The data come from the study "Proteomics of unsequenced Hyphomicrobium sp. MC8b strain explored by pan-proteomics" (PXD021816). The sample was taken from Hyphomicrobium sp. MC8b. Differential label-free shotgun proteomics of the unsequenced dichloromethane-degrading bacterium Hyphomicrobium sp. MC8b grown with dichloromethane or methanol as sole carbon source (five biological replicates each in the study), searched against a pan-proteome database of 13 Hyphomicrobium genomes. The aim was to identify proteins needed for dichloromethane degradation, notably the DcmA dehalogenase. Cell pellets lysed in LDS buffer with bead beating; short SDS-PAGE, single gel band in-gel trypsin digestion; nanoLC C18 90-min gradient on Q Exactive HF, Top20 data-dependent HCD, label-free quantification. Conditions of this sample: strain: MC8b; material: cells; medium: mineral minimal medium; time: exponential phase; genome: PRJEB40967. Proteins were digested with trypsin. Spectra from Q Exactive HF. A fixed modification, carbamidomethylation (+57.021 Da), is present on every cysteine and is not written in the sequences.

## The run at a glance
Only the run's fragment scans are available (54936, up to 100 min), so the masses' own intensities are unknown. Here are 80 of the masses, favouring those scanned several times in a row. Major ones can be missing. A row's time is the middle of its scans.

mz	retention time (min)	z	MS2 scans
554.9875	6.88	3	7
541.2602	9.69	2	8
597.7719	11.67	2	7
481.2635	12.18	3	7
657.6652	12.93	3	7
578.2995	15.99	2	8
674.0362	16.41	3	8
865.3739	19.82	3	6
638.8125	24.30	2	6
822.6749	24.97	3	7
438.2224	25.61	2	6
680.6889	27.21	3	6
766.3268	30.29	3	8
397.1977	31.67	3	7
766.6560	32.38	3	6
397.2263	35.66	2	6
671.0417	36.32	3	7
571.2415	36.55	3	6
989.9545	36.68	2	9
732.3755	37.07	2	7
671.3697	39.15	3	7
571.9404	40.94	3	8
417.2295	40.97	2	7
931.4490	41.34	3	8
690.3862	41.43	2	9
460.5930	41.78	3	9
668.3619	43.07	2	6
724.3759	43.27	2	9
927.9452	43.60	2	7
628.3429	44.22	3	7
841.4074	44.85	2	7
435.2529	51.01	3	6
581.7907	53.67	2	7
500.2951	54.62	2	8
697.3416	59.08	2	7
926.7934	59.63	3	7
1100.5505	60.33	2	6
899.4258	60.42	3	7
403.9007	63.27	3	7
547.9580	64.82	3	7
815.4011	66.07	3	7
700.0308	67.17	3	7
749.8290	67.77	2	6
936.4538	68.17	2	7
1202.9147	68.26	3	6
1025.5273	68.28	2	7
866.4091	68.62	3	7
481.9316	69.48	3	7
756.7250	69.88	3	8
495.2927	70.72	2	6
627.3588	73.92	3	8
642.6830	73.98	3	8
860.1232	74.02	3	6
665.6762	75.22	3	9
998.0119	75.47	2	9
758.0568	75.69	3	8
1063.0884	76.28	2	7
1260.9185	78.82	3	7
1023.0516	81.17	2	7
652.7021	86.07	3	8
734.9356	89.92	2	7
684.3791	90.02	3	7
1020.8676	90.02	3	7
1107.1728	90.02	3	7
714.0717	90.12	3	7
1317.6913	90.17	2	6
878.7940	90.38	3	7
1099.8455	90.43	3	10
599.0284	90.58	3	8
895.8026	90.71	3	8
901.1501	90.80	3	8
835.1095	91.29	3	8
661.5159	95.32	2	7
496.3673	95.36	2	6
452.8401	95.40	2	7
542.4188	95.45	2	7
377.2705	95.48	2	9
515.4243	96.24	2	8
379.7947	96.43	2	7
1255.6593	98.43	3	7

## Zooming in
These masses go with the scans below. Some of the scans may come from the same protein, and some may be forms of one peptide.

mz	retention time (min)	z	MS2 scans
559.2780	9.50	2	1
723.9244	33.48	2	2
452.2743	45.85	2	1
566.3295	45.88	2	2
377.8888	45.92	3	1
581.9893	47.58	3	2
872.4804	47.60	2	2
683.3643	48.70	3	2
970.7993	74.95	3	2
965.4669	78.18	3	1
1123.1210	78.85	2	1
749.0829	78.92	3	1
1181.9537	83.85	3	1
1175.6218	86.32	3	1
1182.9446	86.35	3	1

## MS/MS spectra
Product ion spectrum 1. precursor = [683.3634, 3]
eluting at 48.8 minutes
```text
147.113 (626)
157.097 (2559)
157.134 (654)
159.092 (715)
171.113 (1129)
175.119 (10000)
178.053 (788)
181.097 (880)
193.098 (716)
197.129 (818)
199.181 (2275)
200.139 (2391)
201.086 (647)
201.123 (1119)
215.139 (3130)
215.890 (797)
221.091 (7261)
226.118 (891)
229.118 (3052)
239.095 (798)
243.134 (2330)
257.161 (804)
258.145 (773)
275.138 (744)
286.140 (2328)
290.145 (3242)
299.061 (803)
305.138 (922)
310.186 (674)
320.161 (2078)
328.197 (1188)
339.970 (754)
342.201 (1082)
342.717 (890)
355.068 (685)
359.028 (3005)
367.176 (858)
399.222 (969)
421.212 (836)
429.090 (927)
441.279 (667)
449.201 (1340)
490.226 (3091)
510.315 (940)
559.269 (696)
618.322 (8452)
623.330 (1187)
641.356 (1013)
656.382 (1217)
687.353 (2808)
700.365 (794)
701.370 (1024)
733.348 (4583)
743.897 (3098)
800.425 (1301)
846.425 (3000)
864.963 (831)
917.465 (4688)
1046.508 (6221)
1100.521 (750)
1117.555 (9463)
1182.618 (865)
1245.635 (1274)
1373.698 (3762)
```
Fragment ions:
m/z 175.119: y1 +R
m/z 290.145: y2 +D
m/z 490.226: y4 +AE
m/z 618.322: y5 +K
m/z 733.348: y6 +D
m/z 367.176: y6²⁺
m/z 846.425: y7 +I
m/z 917.465: y8 +A
m/z 1046.508: y9 +E
m/z 1117.555: y10 +A
m/z 559.269: y10²⁺
m/z 1245.635: y11 +K
m/z 623.330: y11²⁺
m/z 1373.698: y13 +GA
m/z 687.353: y13²⁺
m/z 743.897: y14²⁺ +I
m/z 800.425: y15²⁺ +L
m/z 864.963: y16²⁺ +E
m/z 221.091: b2 +YG
m/z 320.161: b3 +V
m/z 449.201: b4 +E
m/z 1100.521: y10-NH3
m/z 193.098: a2
m/z 157.097: internal-GV
m/z 171.113: internal-IG
m/z 200.139: internal-AK
m/z 201.086: internal-AE
m/z 201.123: internal-VE-CO
m/z 215.139: internal-EL-CO
m/z 229.118: internal-VE
m/z 243.134: internal-EL
m/z 257.161: internal-GAK
m/z 286.140: internal-GVE
m/z 328.197: internal-GAKA
m/z 342.201: internal-VEL
m/z 399.222: internal-GVEL
Assignment: YGVELIGAKAEAIDKAEDR 99%
From: Carbamoyl phosphate synthase large chain (carB, A0A1I7NWK3, Hyphomicrobium facile)

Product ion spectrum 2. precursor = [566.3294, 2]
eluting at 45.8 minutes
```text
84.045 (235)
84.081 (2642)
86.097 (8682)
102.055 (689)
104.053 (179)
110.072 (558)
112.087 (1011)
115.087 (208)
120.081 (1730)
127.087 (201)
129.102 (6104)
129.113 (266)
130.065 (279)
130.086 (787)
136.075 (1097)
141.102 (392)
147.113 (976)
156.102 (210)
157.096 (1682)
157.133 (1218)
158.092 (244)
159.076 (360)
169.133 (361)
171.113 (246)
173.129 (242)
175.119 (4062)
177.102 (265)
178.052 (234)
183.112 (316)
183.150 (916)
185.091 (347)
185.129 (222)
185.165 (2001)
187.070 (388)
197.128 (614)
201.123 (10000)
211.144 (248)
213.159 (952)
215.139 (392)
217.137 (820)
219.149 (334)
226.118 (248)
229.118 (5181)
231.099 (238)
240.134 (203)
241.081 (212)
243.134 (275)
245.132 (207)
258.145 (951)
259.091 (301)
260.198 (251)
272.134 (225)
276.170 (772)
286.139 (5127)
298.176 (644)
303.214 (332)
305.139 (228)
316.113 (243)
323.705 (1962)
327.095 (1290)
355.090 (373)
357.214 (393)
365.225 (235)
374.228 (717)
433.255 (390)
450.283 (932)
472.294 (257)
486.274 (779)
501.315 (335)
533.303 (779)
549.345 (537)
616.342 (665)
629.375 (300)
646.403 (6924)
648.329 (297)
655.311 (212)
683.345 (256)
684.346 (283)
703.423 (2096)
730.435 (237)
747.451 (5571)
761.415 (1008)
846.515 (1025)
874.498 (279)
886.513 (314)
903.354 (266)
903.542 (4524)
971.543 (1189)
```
Fragment ions:
m/z 175.119: y1 +R
m/z 303.214: y2 +K
m/z 450.283: y3 +F
m/z 549.345: y4 +V
m/z 646.403: y5 +P
m/z 323.705: y5²⁺
m/z 747.451: y6 +T
m/z 374.228: y6²⁺
m/z 846.515: y7 +V
m/z 903.542: y8 +G
m/z 229.118: b2 +DL
m/z 286.139: b3 +G
m/z 158.092: y1-NH3
m/z 433.255: y3-NH3
m/z 629.375: y5-NH3
m/z 365.225: y6-H2O²⁺
m/z 886.513: y8-NH3
m/z 201.123: a2
m/z 258.145: a3
m/z 129.102: internal-GV-CO
m/z 157.096: internal-GV
m/z 169.133: internal-PV-CO
m/z 171.113: internal-LG
m/z 197.128: internal-PV
m/z 276.170: internal-FK
m/z 298.176: internal-VTP
m/z 472.294: internal-PVFK
m/z 84.081: imm K-NH3
m/z 86.097: imm L/I
m/z 112.087: imm R-NH3
m/z 120.081: imm F
m/z 129.113: imm R
Assignment: DLGVTPVFKR 99%
From: a variant or close relative of Carbamoyl phosphate synthase large chain (carB, A0A1I7NWK3, Hyphomicrobium facile)
Another precursor seems to contribute: VLEEAPSPLLDEKTR (3+, m/z 566.31): b2 213.159, y4 533.303, y5 648.329, y6 761.415, y7 874.498

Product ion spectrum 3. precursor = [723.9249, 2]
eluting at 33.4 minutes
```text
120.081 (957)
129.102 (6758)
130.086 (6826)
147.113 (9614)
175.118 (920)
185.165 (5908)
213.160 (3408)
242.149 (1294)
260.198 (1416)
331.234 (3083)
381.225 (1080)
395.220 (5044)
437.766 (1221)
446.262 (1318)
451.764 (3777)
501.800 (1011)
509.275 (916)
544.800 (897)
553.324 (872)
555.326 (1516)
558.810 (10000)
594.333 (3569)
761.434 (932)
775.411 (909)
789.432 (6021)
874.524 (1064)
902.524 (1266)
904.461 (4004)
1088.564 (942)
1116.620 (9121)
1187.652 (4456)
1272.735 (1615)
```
Fragment ions:
m/z 147.113: y1 +K
m/z 260.198: y2 +I
m/z 331.234: y3 +A
m/z 446.262: y4 +D
m/z 553.324: y10²⁺
m/z 213.160: b2 +VL
m/z 555.326: b5 +EGR
m/z 789.432: b7 +PH
m/z 395.220: b7²⁺
m/z 902.524: b8 +I
m/z 451.764: b8²⁺
m/z 1116.620: b10 +VD
m/z 558.810: b10²⁺
m/z 1187.652: b11 +A
m/z 594.333: b11²⁺
m/z 129.102: y1-H2O
m/z 130.086: y1-NH3
m/z 874.524: y8-H2O
m/z 437.766: y8-H2O²⁺
m/z 185.165: a2
Assignment: VLEGRPHIVDAIK 99%
From: a variant or close relative of Carbamoyl phosphate synthase large chain (carB, A0A1I7NWK3, Hyphomicrobium facile)

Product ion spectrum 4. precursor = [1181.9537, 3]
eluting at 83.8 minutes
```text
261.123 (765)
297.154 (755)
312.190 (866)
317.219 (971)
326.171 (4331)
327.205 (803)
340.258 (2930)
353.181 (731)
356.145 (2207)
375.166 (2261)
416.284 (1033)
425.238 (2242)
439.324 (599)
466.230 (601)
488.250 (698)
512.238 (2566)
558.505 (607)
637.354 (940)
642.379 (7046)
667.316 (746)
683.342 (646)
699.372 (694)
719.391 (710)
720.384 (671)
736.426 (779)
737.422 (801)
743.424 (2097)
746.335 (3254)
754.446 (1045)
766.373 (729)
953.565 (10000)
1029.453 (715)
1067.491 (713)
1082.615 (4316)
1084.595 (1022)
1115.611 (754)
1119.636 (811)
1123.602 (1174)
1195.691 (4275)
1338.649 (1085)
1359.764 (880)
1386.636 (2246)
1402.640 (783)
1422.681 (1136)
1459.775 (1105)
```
Fragment ions:
m/z 317.219: y3 +VAK
m/z 416.284: y4 +V
m/z 642.379: y6 +PE
m/z 743.424: y7 +T
m/z 953.565: y9 +PI
m/z 1082.615: y10 +E
m/z 1195.691: y11 +I
m/z 340.258: b3 +IIL
m/z 439.324: b4 +V
m/z 754.446: b7 +NSN
m/z 736.426: b7-H2O
m/z 737.422: b7-NH3
m/z 1119.636: b11-NH3
m/z 312.190: internal-PIT
m/z 326.171: internal-PDL
m/z 425.238: internal-PEVV
m/z 637.354: internal-PITPEV
Assignment: IILVNSNPATIM[+15.9949]TDPDLADATYIEPITPEVVAK as its M+3 isotope 70% / IILVNSNPATIMTDP[+15.9949]DLADATYIEPITPEVVAK as its M+3 isotope 10% / other 20%
From: a variant or close relative of Carbamoyl phosphate synthase large chain (carB, A0A1I7NWK3, Hyphomicrobium facile), if the peptide is right

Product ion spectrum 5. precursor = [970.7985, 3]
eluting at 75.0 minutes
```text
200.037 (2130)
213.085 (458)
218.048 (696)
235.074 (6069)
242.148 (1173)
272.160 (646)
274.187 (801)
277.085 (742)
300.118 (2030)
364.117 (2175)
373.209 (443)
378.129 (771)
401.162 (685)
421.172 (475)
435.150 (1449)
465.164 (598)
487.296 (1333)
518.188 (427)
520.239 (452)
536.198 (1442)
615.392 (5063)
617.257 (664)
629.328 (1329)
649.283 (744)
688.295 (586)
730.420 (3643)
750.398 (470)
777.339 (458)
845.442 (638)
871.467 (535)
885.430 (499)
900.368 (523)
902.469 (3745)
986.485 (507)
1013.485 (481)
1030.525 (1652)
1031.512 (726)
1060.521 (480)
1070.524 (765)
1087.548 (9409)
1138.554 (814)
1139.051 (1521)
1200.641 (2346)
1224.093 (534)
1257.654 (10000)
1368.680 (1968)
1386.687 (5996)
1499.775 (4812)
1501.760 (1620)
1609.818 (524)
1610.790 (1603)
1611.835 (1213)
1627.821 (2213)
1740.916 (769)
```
Fragment ions:
m/z 274.187: y2 +VR
m/z 487.296: y4 +NV
m/z 615.392: y5 +K
m/z 730.420: y6 +D
m/z 845.442: y7 +D
m/z 902.469: y8 +G
m/z 1030.525: y9 +Q
m/z 1087.548: y10 +G
m/z 1200.641: y11 +I
m/z 1257.654: y12 +G
m/z 629.328: y12²⁺
m/z 1386.687: y13 +E
m/z 1499.775: y14 +L
m/z 750.398: y14²⁺
m/z 1627.821: y15 +Q
m/z 1740.916: y16 +I
m/z 1138.554: y21²⁺
m/z 235.074: b2 +SM[+15.9949]
m/z 364.117: b3 +E
m/z 465.164: b4 +T
m/z 885.430: y8-NH3
m/z 1070.524: y10-NH3
m/z 1368.680: y13-H2O
m/z 1609.818: y15-H2O
m/z 1610.790: y15-NH3
m/z 300.118: b3-CH4SO
m/z 617.257: b6-H2O
m/z 242.148: internal-IQ
m/z 272.160: internal-TGL
m/z 277.085: internal-M[+15.9949]E
m/z 373.209: internal-TGLT
m/z 378.129: internal-M[+15.9949]ET
m/z 421.172: internal-TGFD
m/z 435.150: internal-M[+15.9949]ETG
m/z 1139.051: y21²⁺ M+1
Assignment: SM[+15.9949]ETGLTGFDDIQLEGIGQGDDKNVVR 99%
From: a variant or close relative of Carbamoyl phosphate synthase large chain (carB, A0A1I7NWK3, Hyphomicrobium facile)

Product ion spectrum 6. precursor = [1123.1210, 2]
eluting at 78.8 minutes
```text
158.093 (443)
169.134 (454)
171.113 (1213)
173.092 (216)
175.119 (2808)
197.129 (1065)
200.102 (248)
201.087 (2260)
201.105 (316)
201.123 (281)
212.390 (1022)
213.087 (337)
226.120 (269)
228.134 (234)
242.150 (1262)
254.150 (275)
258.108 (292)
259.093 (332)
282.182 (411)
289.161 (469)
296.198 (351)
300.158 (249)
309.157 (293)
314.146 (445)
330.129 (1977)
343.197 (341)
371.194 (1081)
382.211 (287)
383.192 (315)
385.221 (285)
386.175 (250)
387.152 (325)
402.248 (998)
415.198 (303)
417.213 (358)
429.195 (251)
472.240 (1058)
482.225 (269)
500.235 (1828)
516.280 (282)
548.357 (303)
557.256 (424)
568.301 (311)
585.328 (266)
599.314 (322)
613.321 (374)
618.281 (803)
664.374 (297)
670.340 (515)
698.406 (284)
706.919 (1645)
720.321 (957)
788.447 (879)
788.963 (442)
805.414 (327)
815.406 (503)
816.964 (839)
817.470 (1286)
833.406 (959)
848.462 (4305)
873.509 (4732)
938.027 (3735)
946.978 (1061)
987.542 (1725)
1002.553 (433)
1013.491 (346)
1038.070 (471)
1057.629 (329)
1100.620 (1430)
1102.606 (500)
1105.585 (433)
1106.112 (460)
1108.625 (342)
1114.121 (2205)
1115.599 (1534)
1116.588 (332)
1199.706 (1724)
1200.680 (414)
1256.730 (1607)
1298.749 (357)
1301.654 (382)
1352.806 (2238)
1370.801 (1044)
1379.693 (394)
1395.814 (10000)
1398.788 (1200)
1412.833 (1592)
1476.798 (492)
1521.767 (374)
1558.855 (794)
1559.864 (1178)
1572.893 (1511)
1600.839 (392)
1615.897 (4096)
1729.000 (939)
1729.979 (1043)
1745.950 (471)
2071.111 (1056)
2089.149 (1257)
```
Fragment ions:
m/z 175.119: y1 +R
m/z 289.161: y3 +GG
m/z 402.248: y4 +L
m/z 664.374: y6 +YV
m/z 848.462: y8 +PS
m/z 1412.833: y13
m/z 706.919: y13²⁺
m/z 788.447: y14²⁺ +Y
m/z 816.964: y15²⁺ +G
m/z 873.509: y16²⁺ +I
m/z 938.027: y17²⁺ +T[+27.9949]
m/z 1002.553: y18²⁺ +E
m/z 1038.070: y19²⁺ +A
m/z 171.113: b2 +AV
m/z 242.150: b3 +A
m/z 371.194: b4 +E
m/z 500.235: b5 +T[+27.9949]
m/z 613.321: b6 +I
m/z 670.340: b7 +G
m/z 833.406: b8 +Y
m/z 2071.111: b20
m/z 158.093: y1-NH3
m/z 385.221: y4-NH3
m/z 987.542: y9-NH3
m/z 1100.620: y10-NH3
m/z 1199.706: y11-NH3
m/z 1298.749: y12-NH3
m/z 1395.814: y13-NH3
m/z 698.406: y13-NH3²⁺
m/z 1558.855: y14-NH3
m/z 1615.897: y15-NH3
m/z 1729.000: y16-NH3
m/z 482.225: b5-H2O
m/z 815.406: b8-H2O
m/z 1476.798: b14-H2O
m/z 343.197: a4
m/z 472.240: a5
m/z 585.328: a6
m/z 805.414: a8
m/z 1114.121: precursor-H2O²⁺
m/z 169.134: internal-PV-CO
m/z 173.092: internal-AE-CO
m/z 197.129: internal-PV
m/z 201.087: internal-AE
m/z 228.134: internal-LGG
m/z 259.093: internal-ET[+27.9949]
m/z 296.198: internal-PVV
m/z 300.158: internal-VAE
m/z 330.129: internal-AET[+27.9949]
m/z 417.213: internal-GYPV
m/z 429.195: internal-VAET[+27.9949]
m/z 817.470: y15²⁺ M+1
m/z 1559.864: y14-NH3 M+1
Assignment: AVAET[+27.9949]IGYPVVIRPSYVLGGR 90%
From: a variant or close relative of Carbamoyl phosphate synthase large chain (carB, A0A1I7NWK3, Hyphomicrobium facile)

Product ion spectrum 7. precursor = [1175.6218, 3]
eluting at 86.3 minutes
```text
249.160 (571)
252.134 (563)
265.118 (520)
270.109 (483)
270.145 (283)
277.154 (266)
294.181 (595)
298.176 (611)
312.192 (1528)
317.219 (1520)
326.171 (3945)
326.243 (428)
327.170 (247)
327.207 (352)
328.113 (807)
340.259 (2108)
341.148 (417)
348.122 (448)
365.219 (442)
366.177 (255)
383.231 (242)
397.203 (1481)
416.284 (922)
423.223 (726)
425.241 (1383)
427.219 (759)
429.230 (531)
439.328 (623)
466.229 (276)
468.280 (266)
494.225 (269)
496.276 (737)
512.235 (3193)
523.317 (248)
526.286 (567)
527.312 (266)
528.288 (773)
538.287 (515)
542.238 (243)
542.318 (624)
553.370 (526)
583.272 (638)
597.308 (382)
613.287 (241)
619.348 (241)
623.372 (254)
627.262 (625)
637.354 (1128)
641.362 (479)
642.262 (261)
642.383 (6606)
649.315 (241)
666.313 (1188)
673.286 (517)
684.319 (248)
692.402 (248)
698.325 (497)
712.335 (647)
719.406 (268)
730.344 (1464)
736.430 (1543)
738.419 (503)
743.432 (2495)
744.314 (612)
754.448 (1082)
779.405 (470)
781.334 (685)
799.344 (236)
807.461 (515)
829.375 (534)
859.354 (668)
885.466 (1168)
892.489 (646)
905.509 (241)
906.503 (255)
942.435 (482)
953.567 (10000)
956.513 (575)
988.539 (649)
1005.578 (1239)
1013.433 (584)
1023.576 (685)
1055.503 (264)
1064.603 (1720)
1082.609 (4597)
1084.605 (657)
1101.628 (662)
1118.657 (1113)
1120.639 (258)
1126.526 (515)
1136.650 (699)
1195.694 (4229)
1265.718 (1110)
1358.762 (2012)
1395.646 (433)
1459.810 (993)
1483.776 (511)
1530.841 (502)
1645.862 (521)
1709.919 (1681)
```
Fragment ions:
m/z 317.219: y3 +VAK
m/z 416.284: y4 +V
m/z 642.383: y6 +PE
m/z 743.432: y7 +T
m/z 953.567: y9 +PI
m/z 1082.609: y10 +E
m/z 1195.694: y11 +I
m/z 1358.762: y12 +Y
m/z 1459.810: y13 +T
m/z 1530.841: y14 +A
m/z 1645.862: y15 +D
m/z 340.259: b3 +IIL
m/z 439.328: b4 +V
m/z 553.370: b5 +N
m/z 754.448: b7 +SN
m/z 1023.576: b10 +PAT
m/z 1136.650: b11 +I
m/z 1483.776: b14 +MTD
m/z 527.312: y5-H2O
m/z 468.280: y9-H2O²⁺
m/z 1064.603: y10-H2O
m/z 906.503: y17-H2O²⁺
m/z 623.372: b6-NH3
m/z 736.430: b7-H2O
m/z 905.509: b9-NH3
m/z 1005.578: b10-H2O
m/z 1118.657: b11-H2O
m/z 249.160: internal-YI-CO
m/z 252.134: internal-PAT-H2O
m/z 265.118: internal-TY
m/z 270.145: internal-PAT
m/z 277.154: internal-YI
m/z 294.181: internal-PIT-H2O
m/z 312.192: internal-PIT
m/z 326.171: internal-PDL
m/z 326.243: internal-ILV
m/z 328.113: internal-DPD
m/z 348.122: internal-MTD
m/z 383.231: internal-PATI
m/z 425.241: internal-PEVV
m/z 427.219: internal-TPEV
m/z 496.276: internal-PEVVA
m/z 512.235: internal-PDLAD
m/z 538.287: internal-PITPE
m/z 583.272: internal-PDLADA
m/z 637.354: internal-PITPEV
Assignment: IILVNSNPATIMTDPDLADATYIEPITPEVVAK 99%
From: a variant or close relative of Carbamoyl phosphate synthase large chain (carB, A0A1I7NWK3, Hyphomicrobium facile)

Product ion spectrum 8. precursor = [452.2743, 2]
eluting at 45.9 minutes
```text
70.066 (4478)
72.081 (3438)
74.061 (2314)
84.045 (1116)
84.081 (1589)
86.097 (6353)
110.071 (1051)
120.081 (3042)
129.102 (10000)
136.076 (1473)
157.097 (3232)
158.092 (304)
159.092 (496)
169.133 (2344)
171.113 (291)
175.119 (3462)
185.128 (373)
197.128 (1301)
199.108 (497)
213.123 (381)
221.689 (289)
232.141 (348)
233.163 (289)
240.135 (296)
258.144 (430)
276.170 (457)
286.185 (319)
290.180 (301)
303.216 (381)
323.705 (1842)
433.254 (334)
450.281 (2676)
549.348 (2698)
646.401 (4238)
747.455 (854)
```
Compared with scan 2, the neutral mass is about 228.11 Da lighter. Recurring here: that scan's y1, y2, y3, y4, y5, y5²⁺ and y6.
Fragment ions:
m/z 175.119: y1 +R
m/z 303.216: y2 +K
m/z 450.281: y3 +F
m/z 549.348: y4 +V
m/z 646.401: y5 +P
m/z 323.705: y5²⁺
m/z 747.455: y6 +T
m/z 157.097: b2 +GV
m/z 258.144: b3 +T
m/z 158.092: y1-NH3
m/z 286.185: y2-NH3
m/z 433.254: y3-NH3
m/z 240.135: b3-H2O
m/z 129.102: a2
m/z 169.133: internal-PV-CO
m/z 171.113: internal-TP-CO
m/z 197.128: internal-PV
m/z 199.108: internal-TP
m/z 276.170: internal-FK
m/z 70.066: imm P
m/z 72.081: imm V
m/z 74.061: imm T
m/z 84.081: imm K-NH3
m/z 120.081: imm F
Assignment: GVTPVFKR 99%
From: a variant or close relative of Carbamoyl phosphate synthase large chain (carB, A0A1I7NWK3, Hyphomicrobium facile)

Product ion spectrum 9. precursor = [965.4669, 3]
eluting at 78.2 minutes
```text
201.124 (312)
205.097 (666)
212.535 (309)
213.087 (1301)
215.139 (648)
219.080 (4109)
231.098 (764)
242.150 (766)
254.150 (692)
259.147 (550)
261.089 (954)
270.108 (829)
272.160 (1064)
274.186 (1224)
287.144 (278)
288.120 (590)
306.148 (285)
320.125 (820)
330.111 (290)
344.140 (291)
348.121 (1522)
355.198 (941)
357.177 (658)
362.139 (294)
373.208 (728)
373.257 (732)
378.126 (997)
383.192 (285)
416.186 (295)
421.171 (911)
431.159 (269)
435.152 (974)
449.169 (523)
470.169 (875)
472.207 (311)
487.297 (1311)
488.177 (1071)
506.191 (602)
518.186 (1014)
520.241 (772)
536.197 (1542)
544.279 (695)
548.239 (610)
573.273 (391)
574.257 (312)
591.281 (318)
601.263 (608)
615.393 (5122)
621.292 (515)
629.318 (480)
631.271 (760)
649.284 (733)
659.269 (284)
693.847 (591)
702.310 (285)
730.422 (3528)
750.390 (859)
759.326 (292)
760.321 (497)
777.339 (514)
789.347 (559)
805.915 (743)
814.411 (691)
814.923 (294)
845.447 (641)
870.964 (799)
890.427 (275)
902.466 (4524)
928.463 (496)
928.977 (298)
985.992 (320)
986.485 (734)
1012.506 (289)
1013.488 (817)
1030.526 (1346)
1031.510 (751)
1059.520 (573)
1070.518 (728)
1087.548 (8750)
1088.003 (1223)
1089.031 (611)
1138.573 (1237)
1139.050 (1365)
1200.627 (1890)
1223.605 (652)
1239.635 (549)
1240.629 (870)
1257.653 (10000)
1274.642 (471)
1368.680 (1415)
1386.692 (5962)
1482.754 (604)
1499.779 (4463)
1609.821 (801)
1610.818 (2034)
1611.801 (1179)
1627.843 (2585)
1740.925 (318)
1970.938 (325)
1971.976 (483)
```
Relative to scan 5, this peptide measures about 15.99 Da lighter. Recurring here: scan 5's y11, y12, y13, y14, y14²⁺, y15, y16 and y21²⁺. Moved by the same mass: scan 5's b2 to 219.080, b3 to 348.121, b4 to 449.169.
Fragment ions:
m/z 274.186: y2 +VR
m/z 373.257: y3 +V
m/z 487.297: y4 +N
m/z 615.393: y5 +K
m/z 730.422: y6 +D
m/z 845.447: y7 +D
m/z 902.466: y8 +G
m/z 1030.526: y9 +Q
m/z 1087.548: y10 +G
m/z 544.279: y10²⁺
m/z 1200.627: y11 +I
m/z 1257.653: y12 +G
m/z 1386.692: y13 +E
m/z 693.847: y13²⁺
m/z 1499.779: y14 +L
m/z 750.390: y14²⁺
m/z 1627.843: y15 +Q
m/z 1740.925: y16 +I
m/z 870.964: y16²⁺
m/z 985.992: y18²⁺ +DD
m/z 1059.520: y19²⁺ +F
m/z 1138.573: y21²⁺ +TG
m/z 1223.605: y23²⁺ +GL
m/z 219.080: b2 +SM
m/z 348.121: b3 +E
m/z 449.169: b4 +T
m/z 506.191: b5 +G
m/z 777.339: b8 +LTG
m/z 1012.506: y9-H2O
m/z 1013.488: y9-NH3
m/z 1070.518: y10-NH3
m/z 1239.635: y12-H2O
m/z 1240.629: y12-NH3
m/z 1368.680: y13-H2O
m/z 1482.754: y14-NH3
m/z 1609.821: y15-H2O
m/z 1610.818: y15-NH3
m/z 805.915: y15-NH3²⁺
m/z 330.111: b3-H2O
m/z 431.159: b4-H2O
m/z 488.177: b5-H2O
m/z 601.263: b6-H2O
m/z 702.310: b7-H2O
m/z 759.326: b8-H2O
m/z 320.125: a3
m/z 421.171: a4
m/z 205.097: internal-GF
m/z 213.087: internal-ET-H2O
m/z 215.139: internal-LT
m/z 231.098: internal-ET
m/z 242.150: internal-IQ
m/z 254.150: internal-TGL-H2O
m/z 261.089: internal-ME
m/z 270.108: internal-ETG-H2O
m/z 272.160: internal-TGL
m/z 288.120: internal-ETG
m/z 357.177: internal-DIQ
m/z 362.139: internal-MET
m/z 373.208: internal-TGLT
m/z 378.126: internal-FDD
m/z 435.152: internal-GFDD
m/z 986.485: y18²⁺ M+1
Assignment: SMETGLTGFDDIQLEGIGQGDDKNVVR 99%
From: a variant or close relative of Carbamoyl phosphate synthase large chain (carB, A0A1I7NWK3, Hyphomicrobium facile)

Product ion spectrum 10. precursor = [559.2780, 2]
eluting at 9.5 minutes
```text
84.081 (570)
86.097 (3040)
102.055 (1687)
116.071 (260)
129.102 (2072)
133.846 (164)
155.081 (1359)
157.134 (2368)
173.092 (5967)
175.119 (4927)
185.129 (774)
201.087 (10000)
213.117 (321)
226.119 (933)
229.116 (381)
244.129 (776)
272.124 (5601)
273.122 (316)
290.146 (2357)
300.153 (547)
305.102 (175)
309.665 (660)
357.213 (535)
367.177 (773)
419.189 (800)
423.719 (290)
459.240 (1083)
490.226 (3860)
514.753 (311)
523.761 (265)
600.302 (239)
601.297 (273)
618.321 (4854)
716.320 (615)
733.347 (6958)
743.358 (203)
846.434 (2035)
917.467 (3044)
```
Against scan 1, the neutral mass is about 930.53 Da lighter. The peaks in common include scan 1's y1, y2, y4, y5, y6, y6²⁺, y7 and y8.
Fragment ions:
m/z 175.119: y1 +R
m/z 290.146: y2 +D
m/z 419.189: y3 +E
m/z 490.226: y4 +A
m/z 618.321: y5 +K
m/z 309.665: y5²⁺
m/z 733.347: y6 +D
m/z 367.177: y6²⁺
m/z 846.434: y7 +I
m/z 423.719: y7²⁺
m/z 917.467: y8 +A
m/z 459.240: y8²⁺
m/z 523.761: y9²⁺ +E
m/z 201.087: b2 +AE
m/z 272.124: b3 +A
m/z 273.122: y2-NH3
m/z 601.297: y5-NH3
m/z 716.320: y6-NH3
m/z 514.753: y9-H2O²⁺
m/z 173.092: a2
m/z 244.129: a3
m/z 157.134: internal-AI-CO
m/z 185.129: internal-AI
m/z 300.153: internal-AID
m/z 357.213: internal-IDK
m/z 84.081: imm K-NH3
m/z 86.097: imm L/I
m/z 102.055: imm E
Assignment: AEAIDKAEDR 99%
From: Carbamoyl phosphate synthase large chain (carB, A0A1I7NWK3, Hyphomicrobium facile)

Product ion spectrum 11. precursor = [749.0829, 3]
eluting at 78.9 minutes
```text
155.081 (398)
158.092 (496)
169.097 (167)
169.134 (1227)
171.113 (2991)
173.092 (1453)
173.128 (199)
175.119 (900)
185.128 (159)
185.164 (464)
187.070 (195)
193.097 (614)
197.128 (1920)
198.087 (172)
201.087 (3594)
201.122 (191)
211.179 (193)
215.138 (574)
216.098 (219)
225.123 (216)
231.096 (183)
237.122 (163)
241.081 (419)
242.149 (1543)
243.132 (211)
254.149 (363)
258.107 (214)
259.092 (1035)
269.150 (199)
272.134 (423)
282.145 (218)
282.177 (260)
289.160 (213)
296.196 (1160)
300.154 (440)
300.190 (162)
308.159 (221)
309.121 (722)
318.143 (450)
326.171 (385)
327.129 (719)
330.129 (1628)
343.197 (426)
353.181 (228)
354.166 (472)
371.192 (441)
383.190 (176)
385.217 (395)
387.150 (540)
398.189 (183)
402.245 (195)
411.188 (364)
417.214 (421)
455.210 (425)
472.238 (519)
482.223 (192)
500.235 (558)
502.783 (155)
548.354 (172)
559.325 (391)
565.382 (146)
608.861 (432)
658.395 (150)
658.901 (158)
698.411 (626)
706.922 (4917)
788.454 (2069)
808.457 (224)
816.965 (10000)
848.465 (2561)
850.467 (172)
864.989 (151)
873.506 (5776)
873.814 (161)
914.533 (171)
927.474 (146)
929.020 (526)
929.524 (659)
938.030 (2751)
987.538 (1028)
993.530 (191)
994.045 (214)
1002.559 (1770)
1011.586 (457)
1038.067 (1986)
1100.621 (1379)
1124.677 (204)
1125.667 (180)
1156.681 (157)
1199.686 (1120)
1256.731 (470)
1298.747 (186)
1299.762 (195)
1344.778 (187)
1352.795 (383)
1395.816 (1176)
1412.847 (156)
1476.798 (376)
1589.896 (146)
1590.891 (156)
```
The same neutral mass as scan 6, in a different charge state and at about the same time. The peaks in common include that scan's y13, y13²⁺, y14²⁺, y15²⁺, y16²⁺, y17²⁺, y18²⁺ and y19²⁺.
Fragment ions:
m/z 175.119: y1 +R
m/z 289.160: y3 +GG
m/z 402.245: y4 +L
m/z 848.465: y8
m/z 502.783: y9²⁺ +R
m/z 559.325: y10²⁺ +I
m/z 608.861: y11²⁺ +V
m/z 658.395: y12²⁺ +V
m/z 1412.847: y13 +P
m/z 706.922: y13²⁺
m/z 788.454: y14²⁺ +Y
m/z 816.965: y15²⁺ +G
m/z 873.506: y16²⁺ +I
m/z 938.030: y17²⁺ +T[+27.9949]
m/z 1002.559: y18²⁺ +E
m/z 1038.067: y19²⁺ +A
m/z 171.113: b2 +AV
m/z 242.149: b3 +A
m/z 371.192: b4 +E
m/z 500.235: b5 +T[+27.9949]
m/z 158.092: y1-NH3
m/z 272.134: y3-NH3
m/z 385.217: y4-NH3
m/z 987.538: y9-NH3
m/z 1100.621: y10-NH3
m/z 1199.686: y11-NH3
m/z 1298.747: y12-NH3
m/z 1395.816: y13-NH3
m/z 698.411: y13-NH3²⁺
m/z 808.457: y15-NH3²⁺
m/z 864.989: y16-NH3²⁺
m/z 929.020: y17-H2O²⁺
m/z 929.524: y17-NH3²⁺
m/z 994.045: y18-NH3²⁺
m/z 353.181: b4-H2O
m/z 482.223: b5-H2O
m/z 343.197: a4
m/z 472.238: a5
m/z 169.134: internal-PV-CO
m/z 173.092: internal-AE-CO
m/z 197.128: internal-PV
m/z 201.087: internal-AE
m/z 215.138: internal-T[+27.9949]I-CO
m/z 225.123: internal-T[+27.9949]I-H2O
m/z 231.096: internal-ET[+27.9949]-CO
m/z 241.081: internal-ET[+27.9949]-H2O
m/z 243.132: internal-T[+27.9949]I
m/z 259.092: internal-ET[+27.9949]
m/z 282.145: internal-VAE-H2O
m/z 296.196: internal-PVV
m/z 300.154: internal-VAE
m/z 318.143: internal-GYP
m/z 330.129: internal-AET[+27.9949]
m/z 417.214: internal-GYPV
m/z 565.382: internal-PVVIR
m/z 658.901: y12²⁺ M+1
Assignment: AVAET[+27.9949]IGYPVVIRPSYVLGGR 90%
From: a variant or close relative of Carbamoyl phosphate synthase large chain (carB, A0A1I7NWK3, Hyphomicrobium facile)

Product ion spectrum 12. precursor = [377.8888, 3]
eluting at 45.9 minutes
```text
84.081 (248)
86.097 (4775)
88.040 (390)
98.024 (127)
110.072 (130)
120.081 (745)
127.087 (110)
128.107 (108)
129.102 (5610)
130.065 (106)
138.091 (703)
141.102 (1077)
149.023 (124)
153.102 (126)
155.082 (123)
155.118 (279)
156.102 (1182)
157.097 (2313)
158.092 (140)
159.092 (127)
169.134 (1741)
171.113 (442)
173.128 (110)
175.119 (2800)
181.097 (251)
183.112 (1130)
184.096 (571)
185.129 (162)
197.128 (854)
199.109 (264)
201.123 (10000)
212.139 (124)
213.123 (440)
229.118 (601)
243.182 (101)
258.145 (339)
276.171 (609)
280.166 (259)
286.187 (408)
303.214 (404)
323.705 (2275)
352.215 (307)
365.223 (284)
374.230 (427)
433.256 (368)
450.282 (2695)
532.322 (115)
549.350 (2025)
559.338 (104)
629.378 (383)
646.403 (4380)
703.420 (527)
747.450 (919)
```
The same neutral mass as scan 2, at another charge and at about the same time. Recurring here: that scan's y1, y2, y3, y4, y5, y5²⁺, y6 and y6²⁺.
Fragment ions:
m/z 175.119: y1 +R
m/z 303.214: y2 +K
m/z 450.282: y3 +F
m/z 549.350: y4 +V
m/z 646.403: y5 +P
m/z 323.705: y5²⁺
m/z 747.450: y6 +T
m/z 374.230: y6²⁺
m/z 229.118: b2 +DL
m/z 158.092: y1-NH3
m/z 286.187: y2-NH3
m/z 433.256: y3-NH3
m/z 532.322: y4-NH3
m/z 629.378: y5-NH3
m/z 365.223: y6-H2O²⁺
m/z 88.040: a1
m/z 201.123: a2
m/z 258.145: a3
m/z 129.102: internal-GV-CO
m/z 157.097: internal-GV
m/z 169.134: internal-PV-CO
m/z 171.113: internal-LG
m/z 181.097: internal-TP-H2O
m/z 197.128: internal-PV
m/z 199.109: internal-TP
m/z 276.171: internal-FK
m/z 84.081: imm K-NH3
m/z 86.097: imm L/I
m/z 120.081: imm F
Assignment: DLGVTPVFKR 99%
From: a variant or close relative of Carbamoyl phosphate synthase large chain (carB, A0A1I7NWK3, Hyphomicrobium facile)

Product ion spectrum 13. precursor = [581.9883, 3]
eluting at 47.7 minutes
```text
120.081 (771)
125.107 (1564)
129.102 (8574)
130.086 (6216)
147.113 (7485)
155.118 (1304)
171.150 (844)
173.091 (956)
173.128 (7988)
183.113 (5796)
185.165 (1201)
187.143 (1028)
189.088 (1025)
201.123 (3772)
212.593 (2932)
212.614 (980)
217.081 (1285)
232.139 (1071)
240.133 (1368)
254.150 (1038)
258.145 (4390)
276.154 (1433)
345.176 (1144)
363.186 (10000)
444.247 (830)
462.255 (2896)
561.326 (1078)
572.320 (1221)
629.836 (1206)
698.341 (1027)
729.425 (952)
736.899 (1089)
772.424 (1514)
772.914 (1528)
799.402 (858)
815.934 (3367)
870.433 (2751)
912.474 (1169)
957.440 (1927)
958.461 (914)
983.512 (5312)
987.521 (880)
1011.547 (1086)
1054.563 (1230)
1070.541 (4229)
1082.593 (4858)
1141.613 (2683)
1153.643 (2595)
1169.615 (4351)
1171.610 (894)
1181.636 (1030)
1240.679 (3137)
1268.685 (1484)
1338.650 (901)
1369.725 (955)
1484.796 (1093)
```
Fragment ions: no ion series assigned
Assignment: unknown

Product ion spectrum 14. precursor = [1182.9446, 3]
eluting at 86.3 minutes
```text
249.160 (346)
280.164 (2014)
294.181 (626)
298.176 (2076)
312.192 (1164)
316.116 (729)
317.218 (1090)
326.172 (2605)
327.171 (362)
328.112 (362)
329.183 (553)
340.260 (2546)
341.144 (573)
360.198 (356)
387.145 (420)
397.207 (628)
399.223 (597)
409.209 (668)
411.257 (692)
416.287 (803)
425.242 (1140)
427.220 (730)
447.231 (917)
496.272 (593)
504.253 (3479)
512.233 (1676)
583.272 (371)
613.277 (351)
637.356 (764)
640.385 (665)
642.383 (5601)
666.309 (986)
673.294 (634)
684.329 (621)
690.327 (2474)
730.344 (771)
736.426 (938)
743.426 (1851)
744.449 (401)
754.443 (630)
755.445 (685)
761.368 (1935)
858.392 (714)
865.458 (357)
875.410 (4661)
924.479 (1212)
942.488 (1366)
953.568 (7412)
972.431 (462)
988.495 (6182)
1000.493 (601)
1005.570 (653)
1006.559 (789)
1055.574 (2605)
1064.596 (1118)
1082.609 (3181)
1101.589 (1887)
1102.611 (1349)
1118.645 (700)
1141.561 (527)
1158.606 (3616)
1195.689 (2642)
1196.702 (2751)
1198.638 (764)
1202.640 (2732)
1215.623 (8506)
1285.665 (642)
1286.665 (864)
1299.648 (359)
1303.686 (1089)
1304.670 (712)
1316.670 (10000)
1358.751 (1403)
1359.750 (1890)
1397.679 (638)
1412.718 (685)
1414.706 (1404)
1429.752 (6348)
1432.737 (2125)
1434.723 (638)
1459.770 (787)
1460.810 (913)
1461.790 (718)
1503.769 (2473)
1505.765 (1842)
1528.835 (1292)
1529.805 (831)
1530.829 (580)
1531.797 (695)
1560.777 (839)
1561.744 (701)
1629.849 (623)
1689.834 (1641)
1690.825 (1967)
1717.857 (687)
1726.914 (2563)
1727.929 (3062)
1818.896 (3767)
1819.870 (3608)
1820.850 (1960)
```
Fragment ions:
m/z 317.218: y3 +VAK
m/z 416.287: y4 +V
m/z 642.383: y6 +PE
m/z 743.426: y7 +T
m/z 953.568: y9 +PI
m/z 1082.609: y10 +E
m/z 1195.689: y11 +I
m/z 1358.751: y12 +Y
m/z 1530.829: y14 +AT
m/z 340.260: b3 +IIL
m/z 754.443: b7
m/z 1505.765: b14
m/z 1717.857: b16 +PD
m/z 1064.596: y10-H2O
m/z 1005.570: b10-H2O
m/z 1006.559: b10-NH3
m/z 1118.645: b11-H2O
m/z 294.181: internal-PIT-H2O
m/z 312.192: internal-PIT
m/z 326.172: internal-PDL
m/z 397.207: internal-PDLA
m/z 399.223: internal-EVVA
m/z 425.242: internal-PEVV
m/z 427.220: internal-TPEV
m/z 447.231: internal-TIMT
m/z 512.233: internal-PDLAD
m/z 583.272: internal-PDLADA
m/z 637.356: internal-PITPEV
m/z 1196.702: y11 M+1
m/z 1359.750: y12 M+1
Assignment: IILVNSNPATIMTDPDLADATYIEPITPEVVAK and a sodium ion in place of a proton (+21.982 Da), position not fixed by the fragments 40% / other 60%
From: a variant or close relative of Carbamoyl phosphate synthase large chain (carB, A0A1I7NWK3, Hyphomicrobium facile), if the peptide is right

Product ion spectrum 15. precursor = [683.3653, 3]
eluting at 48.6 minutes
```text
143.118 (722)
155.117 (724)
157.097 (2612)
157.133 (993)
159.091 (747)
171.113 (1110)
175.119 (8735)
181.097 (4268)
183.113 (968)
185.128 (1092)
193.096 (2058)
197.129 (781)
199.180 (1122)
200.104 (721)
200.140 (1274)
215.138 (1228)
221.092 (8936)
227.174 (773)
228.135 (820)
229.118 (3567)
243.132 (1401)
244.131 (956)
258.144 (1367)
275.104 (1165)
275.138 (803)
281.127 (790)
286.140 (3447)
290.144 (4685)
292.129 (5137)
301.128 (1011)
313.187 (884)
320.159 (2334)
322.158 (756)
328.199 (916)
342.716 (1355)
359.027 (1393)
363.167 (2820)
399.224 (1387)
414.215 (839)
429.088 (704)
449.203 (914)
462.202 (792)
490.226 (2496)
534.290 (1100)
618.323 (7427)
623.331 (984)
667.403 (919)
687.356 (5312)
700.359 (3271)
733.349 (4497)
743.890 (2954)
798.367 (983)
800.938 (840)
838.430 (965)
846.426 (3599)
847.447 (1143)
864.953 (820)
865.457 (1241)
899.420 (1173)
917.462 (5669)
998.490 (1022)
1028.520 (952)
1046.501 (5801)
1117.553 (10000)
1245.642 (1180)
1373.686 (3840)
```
Same precursor as scan 1 and at about the same time. The peaks in common include scan 1's y9, y10, y11, y11²⁺, y13, y13²⁺, y14²⁺ and y16²⁺.
Fragment ions:
m/z 175.119: y1 +R
m/z 290.144: y2 +D
m/z 490.226: y4 +AE
m/z 618.323: y5 +K
m/z 733.349: y6 +D
m/z 846.426: y7 +I
m/z 917.462: y8 +A
m/z 1046.501: y9 +E
m/z 1117.553: y10 +A
m/z 1245.642: y11 +K
m/z 623.331: y11²⁺
m/z 1373.686: y13 +GA
m/z 687.356: y13²⁺
m/z 743.890: y14²⁺ +I
m/z 864.953: y16²⁺ +EL
m/z 221.092: b2 +YG
m/z 320.159: b3 +V
m/z 449.203: b4 +E
m/z 1028.520: y9-H2O
m/z 193.096: a2
m/z 143.118: internal-IG-CO
m/z 157.097: internal-GV
m/z 157.133: internal-AI-CO
m/z 171.113: internal-IG
m/z 185.128: internal-AI
m/z 199.180: internal-LI-CO
m/z 200.140: internal-AK
m/z 215.138: internal-EL-CO
m/z 227.174: internal-LI
m/z 229.118: internal-VE
m/z 243.132: internal-EL
m/z 286.140: internal-GVE
m/z 328.199: internal-GAKA
m/z 399.224: internal-GVEL
m/z 865.457: y16²⁺ M+1
Assignment: YGVELIGAKAEAIDKAEDR 90%
From: Carbamoyl phosphate synthase large chain (carB, A0A1I7NWK3, Hyphomicrobium facile)

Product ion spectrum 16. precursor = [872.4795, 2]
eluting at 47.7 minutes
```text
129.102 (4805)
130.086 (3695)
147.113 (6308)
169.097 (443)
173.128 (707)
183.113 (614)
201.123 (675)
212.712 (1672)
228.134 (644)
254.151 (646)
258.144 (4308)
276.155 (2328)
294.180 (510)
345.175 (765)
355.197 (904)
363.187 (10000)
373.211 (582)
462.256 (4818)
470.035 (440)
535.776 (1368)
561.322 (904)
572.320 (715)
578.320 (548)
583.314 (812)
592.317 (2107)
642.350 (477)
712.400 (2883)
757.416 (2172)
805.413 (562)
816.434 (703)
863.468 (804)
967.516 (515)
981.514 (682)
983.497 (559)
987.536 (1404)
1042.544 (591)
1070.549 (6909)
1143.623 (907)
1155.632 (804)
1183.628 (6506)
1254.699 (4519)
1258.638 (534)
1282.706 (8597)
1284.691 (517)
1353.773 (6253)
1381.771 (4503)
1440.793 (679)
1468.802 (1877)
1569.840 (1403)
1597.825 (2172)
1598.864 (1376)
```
Fragment ions: no ion series assigned
Assignment: no confident match

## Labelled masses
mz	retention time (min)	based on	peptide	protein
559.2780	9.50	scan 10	AEAIDKAEDR	carB
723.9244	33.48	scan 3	VLEGRPHIVDAIK	a variant or close relative of carB
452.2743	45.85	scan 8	GVTPVFKR	a variant or close relative of carB
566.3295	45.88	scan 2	DLGVTPVFKR	a variant or close relative of carB
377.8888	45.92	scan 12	DLGVTPVFKR	a variant or close relative of carB
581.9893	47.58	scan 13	unlabelled	-
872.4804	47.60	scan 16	unlabelled	-
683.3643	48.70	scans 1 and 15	YGVELIGAKAEAIDKAEDR	carB
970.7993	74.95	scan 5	SM[+15.9949]ETGLTGFDDIQLEGIGQGDDKNVVR	a variant or close relative of carB
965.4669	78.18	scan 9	SMETGLTGFDDIQLEGIGQGDDKNVVR	a variant or close relative of carB
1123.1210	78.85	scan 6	AVAET[+27.9949]IGYPVVIRPSYVLGGR	a variant or close relative of carB
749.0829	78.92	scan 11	AVAET[+27.9949]IGYPVVIRPSYVLGGR	a variant or close relative of carB
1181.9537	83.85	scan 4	IILVNSNPATIM[+15.9949]TDPDLADATYIEPITPEVVAK as its M+3 isotope (uncertain)	a variant or close relative of carB, if the peptide is right
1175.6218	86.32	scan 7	IILVNSNPATIMTDPDLADATYIEPITPEVVAK	a variant or close relative of carB
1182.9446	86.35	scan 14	IILVNSNPATIMTDPDLADATYIEPITPEVVAK + a sodium ion in place of a proton (+21.982 Da) (site open) (only a guess)	a variant or close relative of carB, if the peptide is right

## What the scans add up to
- Scans 1, 2, 3, 5, 6, 7, 8, 9, 10, 11, 12 and 15: 8 peptides of Carbamoyl phosphate synthase large chain (carB, A0A1I7NWK3, Hyphomicrobium facile) or of its close relatives. Scans 4 and 14 may belong here too.